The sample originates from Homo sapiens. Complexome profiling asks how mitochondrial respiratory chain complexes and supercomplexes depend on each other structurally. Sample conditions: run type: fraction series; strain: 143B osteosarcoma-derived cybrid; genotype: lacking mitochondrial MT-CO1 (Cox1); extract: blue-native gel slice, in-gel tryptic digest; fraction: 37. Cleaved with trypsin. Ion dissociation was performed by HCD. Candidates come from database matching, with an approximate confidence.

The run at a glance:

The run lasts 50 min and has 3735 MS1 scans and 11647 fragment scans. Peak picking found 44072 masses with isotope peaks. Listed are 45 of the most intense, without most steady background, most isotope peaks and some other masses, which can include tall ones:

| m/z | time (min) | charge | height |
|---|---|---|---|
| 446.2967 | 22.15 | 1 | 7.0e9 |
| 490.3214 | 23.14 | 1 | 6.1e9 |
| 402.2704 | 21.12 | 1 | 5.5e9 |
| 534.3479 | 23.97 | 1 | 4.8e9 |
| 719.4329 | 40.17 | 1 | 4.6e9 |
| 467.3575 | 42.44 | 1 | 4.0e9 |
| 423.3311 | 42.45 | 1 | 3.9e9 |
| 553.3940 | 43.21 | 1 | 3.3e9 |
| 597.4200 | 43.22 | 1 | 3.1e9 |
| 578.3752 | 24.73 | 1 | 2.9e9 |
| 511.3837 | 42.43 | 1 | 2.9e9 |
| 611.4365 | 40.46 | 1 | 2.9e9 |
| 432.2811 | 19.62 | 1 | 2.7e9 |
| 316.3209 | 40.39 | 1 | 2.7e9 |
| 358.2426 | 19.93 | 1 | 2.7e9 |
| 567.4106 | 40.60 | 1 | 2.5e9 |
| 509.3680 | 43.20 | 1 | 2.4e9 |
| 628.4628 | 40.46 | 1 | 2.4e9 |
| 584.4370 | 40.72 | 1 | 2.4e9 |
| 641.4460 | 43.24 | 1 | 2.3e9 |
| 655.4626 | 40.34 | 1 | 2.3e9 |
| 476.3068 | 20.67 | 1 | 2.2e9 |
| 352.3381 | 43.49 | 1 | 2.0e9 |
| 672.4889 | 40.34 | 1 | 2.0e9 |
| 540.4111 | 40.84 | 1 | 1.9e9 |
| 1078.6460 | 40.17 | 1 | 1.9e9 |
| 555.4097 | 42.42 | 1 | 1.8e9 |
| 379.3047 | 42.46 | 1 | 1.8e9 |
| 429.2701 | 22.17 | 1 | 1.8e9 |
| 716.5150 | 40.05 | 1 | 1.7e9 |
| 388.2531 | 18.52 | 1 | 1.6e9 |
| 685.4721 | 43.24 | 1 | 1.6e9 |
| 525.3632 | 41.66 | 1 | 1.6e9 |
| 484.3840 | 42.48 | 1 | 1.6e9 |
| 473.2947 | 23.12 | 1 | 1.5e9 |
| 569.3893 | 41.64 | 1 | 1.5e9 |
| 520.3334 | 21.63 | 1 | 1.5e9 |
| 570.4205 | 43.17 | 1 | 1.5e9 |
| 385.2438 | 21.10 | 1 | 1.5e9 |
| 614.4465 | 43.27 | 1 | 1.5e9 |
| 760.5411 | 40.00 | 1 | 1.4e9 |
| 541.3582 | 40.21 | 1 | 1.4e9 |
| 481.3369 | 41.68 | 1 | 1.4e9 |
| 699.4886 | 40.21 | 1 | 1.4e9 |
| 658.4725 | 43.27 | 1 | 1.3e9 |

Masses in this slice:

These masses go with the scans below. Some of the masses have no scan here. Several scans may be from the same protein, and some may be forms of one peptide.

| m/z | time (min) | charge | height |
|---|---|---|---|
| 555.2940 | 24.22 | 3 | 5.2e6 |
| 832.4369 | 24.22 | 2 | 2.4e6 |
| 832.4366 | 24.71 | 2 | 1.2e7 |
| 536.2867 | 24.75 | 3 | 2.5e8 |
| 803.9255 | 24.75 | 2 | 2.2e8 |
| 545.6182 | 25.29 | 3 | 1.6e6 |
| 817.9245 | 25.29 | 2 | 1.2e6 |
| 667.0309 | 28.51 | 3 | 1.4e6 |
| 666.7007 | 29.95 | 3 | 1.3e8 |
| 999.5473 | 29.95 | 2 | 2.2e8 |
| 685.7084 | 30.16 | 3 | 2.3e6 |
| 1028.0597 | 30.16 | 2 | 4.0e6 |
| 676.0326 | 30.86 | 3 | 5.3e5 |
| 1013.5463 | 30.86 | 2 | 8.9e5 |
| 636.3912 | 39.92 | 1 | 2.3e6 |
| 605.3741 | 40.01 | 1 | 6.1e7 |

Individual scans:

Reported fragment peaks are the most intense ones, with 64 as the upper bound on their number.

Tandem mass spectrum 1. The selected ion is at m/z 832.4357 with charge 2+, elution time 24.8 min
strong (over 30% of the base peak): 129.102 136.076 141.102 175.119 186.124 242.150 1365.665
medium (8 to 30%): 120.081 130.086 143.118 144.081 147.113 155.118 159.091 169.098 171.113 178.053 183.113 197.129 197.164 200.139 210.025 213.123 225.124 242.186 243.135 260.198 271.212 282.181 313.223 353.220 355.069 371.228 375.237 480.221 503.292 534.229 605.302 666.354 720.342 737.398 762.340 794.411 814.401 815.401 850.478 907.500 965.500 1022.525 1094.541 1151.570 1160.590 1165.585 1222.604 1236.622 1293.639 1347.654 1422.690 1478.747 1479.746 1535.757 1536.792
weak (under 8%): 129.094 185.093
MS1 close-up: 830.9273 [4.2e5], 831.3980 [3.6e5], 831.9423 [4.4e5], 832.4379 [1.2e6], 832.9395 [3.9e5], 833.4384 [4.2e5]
Fragment assignments: y1 (175.119) | y3 (375.237) | y4 (503.292) | y5 (666.354) | y6 (737.398) | y7 (850.478) | y8 (1022.525) | y9 (1151.570) | y10 (1222.604) | y11 (1293.639) | y12 (1422.690) | y13 (1535.757) | b2 (242.186) | b3 (371.228) | b7 (814.401) | b3-H2O (353.220) | imm(Y) (136.076)
Leading candidate: KLEAAED[Carbamidomethyl]IAYQLSR
Conf.: tentative
Alternative assignments: KLEAAE[Carbamidomethyl]DIAYQLSR (speculative); [Carbamidomethyl]-KLEAAEDIAYQLSR (speculative)
Source protein: Prohibitin 1 (PHB1, P35232), if the peptide is right

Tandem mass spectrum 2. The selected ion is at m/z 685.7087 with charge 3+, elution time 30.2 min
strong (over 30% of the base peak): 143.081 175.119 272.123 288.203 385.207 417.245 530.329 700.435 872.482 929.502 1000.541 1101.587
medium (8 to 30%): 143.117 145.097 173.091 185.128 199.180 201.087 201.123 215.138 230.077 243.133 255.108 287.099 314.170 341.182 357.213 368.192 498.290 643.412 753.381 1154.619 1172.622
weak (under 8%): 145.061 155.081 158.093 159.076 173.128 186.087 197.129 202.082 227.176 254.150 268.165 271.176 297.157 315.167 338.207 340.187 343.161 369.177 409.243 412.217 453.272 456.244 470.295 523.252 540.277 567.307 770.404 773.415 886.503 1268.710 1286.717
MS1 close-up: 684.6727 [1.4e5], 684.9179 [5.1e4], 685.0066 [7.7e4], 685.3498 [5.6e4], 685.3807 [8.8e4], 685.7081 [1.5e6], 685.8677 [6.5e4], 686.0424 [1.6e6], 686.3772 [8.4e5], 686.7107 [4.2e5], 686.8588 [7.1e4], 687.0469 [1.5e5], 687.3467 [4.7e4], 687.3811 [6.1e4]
Fragment assignments: y1 (175.119) | y2 (288.203) | y3 (417.245) | y4 (530.329) | y5 (643.412) | y6 (700.435) | y7 (872.482) | y8 (929.502) | y9 (1000.541) | y10 (1101.587) | y11 (1172.622) | b2 (143.081) | b3 (272.123) | b4 (385.207) | b5 (498.290) | b8 (770.404) | y1-NH3 (158.093) | y2-NH3 (271.176) | y11-H2O (1154.619) | b8-NH3 (753.381) | a4 (357.213) | a5 (470.295) | internal AT-CO (145.097) | internal AT-H2O (155.081) | internal AT (173.091) | internal SL-CO (173.128) | internal IA (185.128) | internal AN (186.087) | internal LI-CO (199.180) | internal AE (201.087) | internal SL (201.123) | internal NS (202.082) | internal EL-CO (215.138) | internal LI (227.176) | internal GD[Carbamidomethyl] (230.077) | internal EL (243.133) | internal GD[Carbamidomethyl]G (287.099) | internal NSL-H2O (297.157) | internal AEL (314.170) | internal NSL (315.167) | internal D[Carbamidomethyl]GL (343.161) | internal D[Carbamidomethyl]GLI (456.244)
Leading candidate: AAELIANSLATAGD[Carbamidomethyl]GLIELR
Conf.: good
Alternative assignments: none in contention
Source protein: Prohibitin 1 (PHB1, P35232)

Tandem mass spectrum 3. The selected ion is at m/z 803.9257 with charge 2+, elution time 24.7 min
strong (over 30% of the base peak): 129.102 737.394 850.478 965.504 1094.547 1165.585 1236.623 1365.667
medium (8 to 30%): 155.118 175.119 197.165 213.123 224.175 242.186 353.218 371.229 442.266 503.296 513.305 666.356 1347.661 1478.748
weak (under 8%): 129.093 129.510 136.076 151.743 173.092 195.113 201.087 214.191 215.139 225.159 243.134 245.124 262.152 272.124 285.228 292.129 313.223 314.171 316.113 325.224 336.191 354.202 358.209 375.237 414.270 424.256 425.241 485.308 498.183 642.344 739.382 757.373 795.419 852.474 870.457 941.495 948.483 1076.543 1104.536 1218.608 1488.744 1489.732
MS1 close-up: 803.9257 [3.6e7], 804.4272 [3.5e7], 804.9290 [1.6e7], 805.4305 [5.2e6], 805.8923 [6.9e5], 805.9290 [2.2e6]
Fragment assignments: y1 (175.119) | y2 (262.152) | y3 (375.237) | y4 (503.296) | y5 (666.356) | y6 (737.394) | y7 (850.478) | y8 (965.504) | y9 (1094.547) | y10 (1165.585) | y11 (1236.623) | y12 (1365.667) | y13 (1478.748) | b2 (242.186) | b3 (371.229) | b4 (442.266) | b5 (513.305) | b6 (642.344) | b7 (757.373) | b8 (870.457) | b9 (941.495) | y2-NH3 (245.124) | y3-NH3 (358.209) | y8-NH3 (948.483) | y9-H2O (1076.543) | y11-H2O (1218.608) | y12-H2O (1347.661) | b2-H2O (224.175) | b2-NH3 (225.159) | b3-H2O (353.218) | b3-NH3 (354.202) | b4-H2O (424.256) | b4-NH3 (425.241) | a2 (214.191) | a4 (414.270) | a5 (485.308) | precursor-NH3++ (795.419) | internal EA-CO (173.092) | internal EA (201.087) | internal LE-CO (215.139) | internal LE (243.134) | internal EAA (272.124) | internal YQ (292.129) | internal LEA (314.171) | internal AED (316.113) | imm(Y) (136.076)
Leading candidate: KLEAAEDIAYQLSR
Conf.: firm
Alternative assignments: none in contention
Source protein: Prohibitin 1 (PHB1, P35232)

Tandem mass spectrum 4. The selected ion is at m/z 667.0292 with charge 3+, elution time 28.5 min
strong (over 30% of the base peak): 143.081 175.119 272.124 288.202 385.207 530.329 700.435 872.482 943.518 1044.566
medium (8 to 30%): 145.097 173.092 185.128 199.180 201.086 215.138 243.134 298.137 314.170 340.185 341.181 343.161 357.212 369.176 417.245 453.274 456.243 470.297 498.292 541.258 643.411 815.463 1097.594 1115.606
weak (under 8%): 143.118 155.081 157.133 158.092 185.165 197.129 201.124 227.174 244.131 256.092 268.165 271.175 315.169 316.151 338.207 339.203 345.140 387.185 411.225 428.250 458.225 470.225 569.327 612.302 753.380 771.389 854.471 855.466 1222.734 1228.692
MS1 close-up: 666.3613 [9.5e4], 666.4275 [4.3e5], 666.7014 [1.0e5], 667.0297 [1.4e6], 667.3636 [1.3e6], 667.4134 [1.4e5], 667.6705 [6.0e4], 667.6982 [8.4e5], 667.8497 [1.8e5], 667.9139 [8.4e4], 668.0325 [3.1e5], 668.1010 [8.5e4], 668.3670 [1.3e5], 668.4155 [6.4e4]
Compared with scan 2, the neutral mass is about 56.04 Da lighter. Shared peaks include that scan's b4, b5, y1, y2, y3, y4, y5 and y6.
Fragment assignments: y1 (175.119) | y2 (288.202) | y3 (417.245) | y4 (530.329) | y5 (643.411) | y6 (700.435) | y7 (815.463) | y8 (872.482) | y9 (943.518) | y10 (1044.566) | y11 (1115.606) | y12 (1228.692) | b2 (143.081) | b3 (272.124) | b4 (385.207) | b5 (498.292) | b6 (569.327) | b8 (771.389) | y1-NH3 (158.092) | y2-NH3 (271.175) | y8-H2O (854.471) | y11-H2O (1097.594) | b8-H2O (753.380) | a3 (244.131) | a4 (357.212) | a5 (470.297) | internal AT-CO (145.097) | internal AT-H2O (155.081) | internal IA-CO (157.133) | internal AT (173.092) | internal IA (185.128) | internal LI-CO (199.180) | internal AE (201.086) | internal SL (201.124) | internal EL-CO (215.138) | internal LI (227.174) | internal EL (243.134) | internal N[Deamidated]SL-H2O (298.137) | internal AEL (314.170) | internal N[Deamidated]SL (316.151) | internal GDGL (343.161) | internal TAGD (345.140) | internal IAN[Deamidated]S (387.185)
Leading candidate: AAELIAN[Deamidated]SLATAGDGLIELR
Conf.: good
Alternative assignments: none in contention
Source protein: Prohibitin 1 (PHB1, P35232)

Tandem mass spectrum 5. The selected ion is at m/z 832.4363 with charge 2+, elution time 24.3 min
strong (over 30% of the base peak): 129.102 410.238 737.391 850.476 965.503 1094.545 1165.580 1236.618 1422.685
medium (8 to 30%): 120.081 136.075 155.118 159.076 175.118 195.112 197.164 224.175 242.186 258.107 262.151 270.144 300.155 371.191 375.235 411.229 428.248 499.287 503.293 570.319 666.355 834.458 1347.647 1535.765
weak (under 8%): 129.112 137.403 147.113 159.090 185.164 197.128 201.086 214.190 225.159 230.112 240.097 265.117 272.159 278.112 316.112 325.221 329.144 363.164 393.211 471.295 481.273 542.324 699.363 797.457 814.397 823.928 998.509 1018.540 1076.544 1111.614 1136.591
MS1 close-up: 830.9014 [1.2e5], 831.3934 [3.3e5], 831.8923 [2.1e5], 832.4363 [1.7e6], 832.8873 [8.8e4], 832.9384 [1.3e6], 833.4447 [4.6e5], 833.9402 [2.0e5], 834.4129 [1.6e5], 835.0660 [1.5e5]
Against scan 3, the neutral mass is about 57.02 Da heavier. Recurring here: that scan's y4, y5, y6, y7, y8, y9, y10 and y11. Moved by the same mass: that scan's b3 to 428.248, b4 to 499.287, b5 to 570.319, b6 to 699.363, b7 to 814.397.
Fragment assignments: y1 (175.118) | y2 (262.151) | y3 (375.235) | y4 (503.293) | y5 (666.355) | y6 (737.391) | y7 (850.476) | y8 (965.503) | y9 (1094.545) | y10 (1165.580) | y11 (1236.618) | y12 (1422.685) | y13 (1535.765) | b2 (242.186) | b3 (428.248) | b4 (499.287) | b5 (570.319) | b6 (699.363) | b7 (814.397) | b9 (998.509) | y9-H2O (1076.544) | b2-H2O (224.175) | b2-NH3 (225.159) | b3-H2O (410.238) | b4-H2O (481.273) | a2 (214.190) | a4 (471.295) | a5 (542.324) | precursor-NH3++ (823.928) | internal AE (201.086) | internal E[Carbamidomethyl]A-CO (230.112) | internal E[Carbamidomethyl]A-H2O (240.097) | internal E[Carbamidomethyl]A (258.107) | internal LE[Carbamidomethyl]-CO (272.159) | internal LE[Carbamidomethyl] (300.155) | internal AED (316.112) | internal E[Carbamidomethyl]AA (329.144) | internal AYQ (363.164) | internal LE[Carbamidomethyl]A (371.191) | imm(R) (129.112) | imm(Y) (136.075)
Leading candidate: KLE[Carbamidomethyl]AAEDIAYQLSR
Conf.: good
Alternative assignments: none in contention
Source protein: Prohibitin 1 (PHB1, P35232)

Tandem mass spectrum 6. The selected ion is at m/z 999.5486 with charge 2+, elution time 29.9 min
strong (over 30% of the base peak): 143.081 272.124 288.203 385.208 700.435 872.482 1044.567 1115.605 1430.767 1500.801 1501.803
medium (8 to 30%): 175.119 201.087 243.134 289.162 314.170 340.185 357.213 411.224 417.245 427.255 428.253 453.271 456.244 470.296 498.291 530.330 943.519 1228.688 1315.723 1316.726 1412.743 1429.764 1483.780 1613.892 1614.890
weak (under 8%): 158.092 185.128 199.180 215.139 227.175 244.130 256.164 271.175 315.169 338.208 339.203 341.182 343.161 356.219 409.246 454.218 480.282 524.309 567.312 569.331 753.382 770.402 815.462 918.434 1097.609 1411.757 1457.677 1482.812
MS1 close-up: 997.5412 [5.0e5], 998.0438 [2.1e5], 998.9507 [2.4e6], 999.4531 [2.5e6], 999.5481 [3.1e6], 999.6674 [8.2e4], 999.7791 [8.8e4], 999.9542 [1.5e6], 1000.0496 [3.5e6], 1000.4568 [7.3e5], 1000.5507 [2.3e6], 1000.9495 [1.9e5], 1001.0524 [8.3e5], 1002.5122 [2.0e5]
Compared with scan 2, this peptide measures about 57.02 Da lighter. The peaks in common include that scan's b4, b5, b8, y1, y2, y3, y4 and y6. Shifted by that mass: scan 2's y7 to 815.462, y8 to 872.482, y9 to 943.519, y10 to 1044.567, y11 to 1115.605.
Fragment assignments: y1 (175.119) | y2 (288.203) | y3 (417.245) | y4 (530.330) | y6 (700.435) | y7 (815.462) | y8 (872.482) | y9 (943.519) | y10 (1044.567) | y11 (1115.605) | y12 (1228.688) | y13 (1315.723) | y14 (1429.764) | y15 (1500.801) | y16 (1613.892) | b2 (143.081) | b3 (272.124) | b4 (385.208) | b5 (498.291) | b6 (569.331) | b8 (770.402) | y1-NH3 (158.092) | y2-NH3 (271.175) | y14-H2O (1411.757) | y14-NH3 (1412.743) | y15-NH3 (1483.780) | b5-H2O (480.282) | b8-NH3 (753.382) | a3 (244.130) | a4 (357.213) | a5 (470.296) | internal IA (185.128) | internal LI-CO (199.180) | internal AE (201.087) | internal EL-CO (215.139) | internal LI (227.175) | internal EL (243.134) | internal AEL (314.170) | internal ELI-H2O (338.208) | internal GDGL (343.161) | internal ELI (356.219) | internal AELI (427.255) | y13 isotope (1316.726) | y14 isotope (1430.767) | y15 isotope (1501.803) | y16 isotope (1614.890)
Leading candidate: AAELIANSLATAGDGLIELR
Conf.: firm
Alternative assignments: none in contention
Source protein: Prohibitin 1 (PHB1, P35232)

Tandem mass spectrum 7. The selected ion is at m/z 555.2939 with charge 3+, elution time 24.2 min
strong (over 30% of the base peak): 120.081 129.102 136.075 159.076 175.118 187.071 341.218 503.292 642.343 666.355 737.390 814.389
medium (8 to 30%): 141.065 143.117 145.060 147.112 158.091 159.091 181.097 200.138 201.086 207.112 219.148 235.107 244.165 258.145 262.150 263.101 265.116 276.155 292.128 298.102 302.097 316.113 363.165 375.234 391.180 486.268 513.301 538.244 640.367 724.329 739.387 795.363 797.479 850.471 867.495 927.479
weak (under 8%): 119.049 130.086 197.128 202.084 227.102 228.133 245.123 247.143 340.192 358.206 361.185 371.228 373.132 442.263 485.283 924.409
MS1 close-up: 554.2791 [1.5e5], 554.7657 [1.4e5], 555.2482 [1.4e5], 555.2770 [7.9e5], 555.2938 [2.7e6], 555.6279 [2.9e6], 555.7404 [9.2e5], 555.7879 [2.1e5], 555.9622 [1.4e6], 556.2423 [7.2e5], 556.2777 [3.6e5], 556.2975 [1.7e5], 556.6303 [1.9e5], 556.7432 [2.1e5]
Same neutral mass as scan 5, in a different charge state and at about the same time. A modification may sit on another residue here, which would move the fragments between the two sites. Shared peaks include that scan's b7, y1, y2, y3, y4, y5, y6 and y7.
Fragment assignments: y1 (175.118) | y2 (262.150) | y3 (375.234) | y4 (503.292) | y5 (666.355) | y6 (737.390) | y7 (850.471) | b3 (371.228) | b4 (442.263) | b5 (513.301) | b6 (642.343) | b7 (814.389) | b8 (927.479) | y1-NH3 (158.091) | y2-NH3 (245.123) | y3-NH3 (358.206) | y4-H2O (485.283) | y4-NH3 (486.268) | internal EA (201.086) | internal AY-CO (207.112) | internal AY (235.107) | internal YQ (292.128) | internal ED[Carbamidomethyl] (302.097) | internal AYQ (363.165) | internal AED[Carbamidomethyl] (373.132) | imm(Y) (136.075)
Leading candidate: KLEAAED[Carbamidomethyl]IAYQLSR
Conf.: good
Alternative assignments: none in contention
Source protein: Prohibitin 1 (PHB1, P35232)

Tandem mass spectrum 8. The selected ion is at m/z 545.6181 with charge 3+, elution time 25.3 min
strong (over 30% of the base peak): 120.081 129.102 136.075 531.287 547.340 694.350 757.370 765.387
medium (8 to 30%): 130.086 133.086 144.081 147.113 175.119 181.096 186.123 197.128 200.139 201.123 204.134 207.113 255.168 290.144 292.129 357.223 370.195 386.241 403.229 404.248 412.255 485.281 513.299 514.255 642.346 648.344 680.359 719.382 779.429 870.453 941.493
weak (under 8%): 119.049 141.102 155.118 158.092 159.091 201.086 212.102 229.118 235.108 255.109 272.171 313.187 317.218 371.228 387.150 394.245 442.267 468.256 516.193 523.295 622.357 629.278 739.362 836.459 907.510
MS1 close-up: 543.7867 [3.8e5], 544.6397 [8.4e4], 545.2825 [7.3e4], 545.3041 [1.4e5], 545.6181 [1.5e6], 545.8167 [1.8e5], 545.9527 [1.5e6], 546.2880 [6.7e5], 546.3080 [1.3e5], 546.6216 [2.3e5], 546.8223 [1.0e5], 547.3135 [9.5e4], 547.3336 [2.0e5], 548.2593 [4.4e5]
Against scan 3, this peptide measures about 28.00 Da heavier. Shared peaks include that scan's b3, b4, b5, b6, b7, b8, b9 and y1. Shifted by that mass: that scan's y2 to 290.144, y3 to 403.229, y4 to 531.287, y5 to 694.350, y6 to 765.387.
Fragment assignments: y1 (175.119) | y2 (290.144) | y3 (403.229) | y4 (531.287) | y5 (694.350) | y6 (765.387) | b3 (371.228) | b4 (442.267) | b5 (513.299) | b6 (642.346) | b7 (757.370) | b8 (870.453) | b9 (941.493) | y1-NH3 (158.092) | y4-NH3 (514.255) | b7-H2O (739.362) | internal EA (201.086) | internal DI-CO (201.123) | internal AY-CO (207.113) | internal DI (229.118) | internal AY (235.108) | internal YQ (292.129) | internal AAED (387.150) | imm(Y) (136.075)
Leading candidate: KLEAAEDIAYQLS[Formyl]R
Conf.: good
Alternative assignments: none in contention
Source protein: Prohibitin 1 (PHB1, P35232)

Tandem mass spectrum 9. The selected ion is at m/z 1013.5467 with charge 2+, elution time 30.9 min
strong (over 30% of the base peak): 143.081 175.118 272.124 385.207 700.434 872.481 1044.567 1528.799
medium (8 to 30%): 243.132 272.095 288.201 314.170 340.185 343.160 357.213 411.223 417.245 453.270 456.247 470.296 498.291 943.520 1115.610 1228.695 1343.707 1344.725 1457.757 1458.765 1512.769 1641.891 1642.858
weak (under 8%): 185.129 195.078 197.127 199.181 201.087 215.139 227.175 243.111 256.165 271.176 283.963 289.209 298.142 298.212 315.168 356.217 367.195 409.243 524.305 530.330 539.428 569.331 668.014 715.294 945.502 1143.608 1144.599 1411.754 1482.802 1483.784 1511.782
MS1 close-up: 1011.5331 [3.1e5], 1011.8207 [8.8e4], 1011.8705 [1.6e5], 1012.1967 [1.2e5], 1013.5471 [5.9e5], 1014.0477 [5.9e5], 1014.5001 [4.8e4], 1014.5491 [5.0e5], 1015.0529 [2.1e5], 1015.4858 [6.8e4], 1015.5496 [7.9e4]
Relative to scan 6, this peptide measures about 28.00 Da heavier. Shared peaks include that scan's y3, y4, y6, y8, y9, y10, y11 and y12. Shifted by that mass: that scan's y13 to 1343.707, y14 to 1457.757, y15 to 1528.799, y16 to 1641.891.
Fragment assignments: y1 (175.118) | y2 (288.201) | y3 (417.245) | y4 (530.330) | y6 (700.434) | y8 (872.481) | y9 (943.520) | y10 (1044.567) | y11 (1115.610) | y12 (1228.695) | y13 (1343.707) | y14 (1457.757) | y15 (1528.799) | y16 (1641.891) | b2 (143.081) | b3 (272.124) | b4 (385.207) | b5 (498.291) | b6 (569.331) | y2-NH3 (271.176) | b4-H2O (367.195) | a4 (357.213) | a5 (470.296) | internal IA (185.129) | internal LI-CO (199.181) | internal AE (201.087) | internal EL-CO (215.139) | internal LI (227.175) | internal EL (243.132) | internal LIA (298.212) | internal AEL (314.170) | internal NS[Formyl]L (343.160) | internal ELI (356.217) | y14 isotope (1458.765)
Leading candidate: AAELIANS[Formyl]LATAGDGLIELR
Conf.: good
Alternative assignments: none in contention
Source protein: Prohibitin 1 (PHB1, P35232)

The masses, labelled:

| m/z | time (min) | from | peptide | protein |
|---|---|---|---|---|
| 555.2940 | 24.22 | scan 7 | KLEAAED[Carbamidomethyl]IAYQLSR | PHB1 |
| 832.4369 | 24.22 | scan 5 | KLE[Carbamidomethyl]AAEDIAYQLSR | PHB1 |
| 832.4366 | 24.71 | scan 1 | KLEAAED[Carbamidomethyl]IAYQLSR (only a guess) | PHB1, if the peptide is right |
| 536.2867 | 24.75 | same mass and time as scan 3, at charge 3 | KLEAAEDIAYQLSR | PHB1 |
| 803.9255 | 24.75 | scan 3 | KLEAAEDIAYQLSR | PHB1 |
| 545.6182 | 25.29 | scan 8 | KLEAAEDIAYQLS[Formyl]R | PHB1 |
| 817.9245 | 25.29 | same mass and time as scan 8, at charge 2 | KLEAAEDIAYQLS[Formyl]R | PHB1 |
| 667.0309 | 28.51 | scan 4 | AAELIAN[Deamidated]SLATAGDGLIELR | PHB1 |
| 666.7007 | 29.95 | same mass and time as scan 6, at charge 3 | AAELIANSLATAGDGLIELR | PHB1 |
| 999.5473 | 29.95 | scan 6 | AAELIANSLATAGDGLIELR | PHB1 |
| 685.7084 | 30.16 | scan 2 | AAELIANSLATAGD[Carbamidomethyl]GLIELR | PHB1 |
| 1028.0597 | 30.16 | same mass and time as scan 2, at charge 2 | AAELIANSLATAGD[Carbamidomethyl]GLIELR | PHB1 |
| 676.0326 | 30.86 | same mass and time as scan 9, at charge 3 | AAELIANS[Formyl]LATAGDGLIELR | PHB1 |
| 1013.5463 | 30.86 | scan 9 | AAELIANS[Formyl]LATAGDGLIELR | PHB1 |
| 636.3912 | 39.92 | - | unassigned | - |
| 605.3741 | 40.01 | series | probably an ethoxylated polymer, in a series with steps of C2H4O | - |

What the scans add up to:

- Scans 2, 3, 4, 5, 6, 7, 8 and 9: 2 peptides of Prohibitin 1 (PHB1, P35232). These scans cover residues 220-253 of its 272 residues. Scan 1 may belong here too.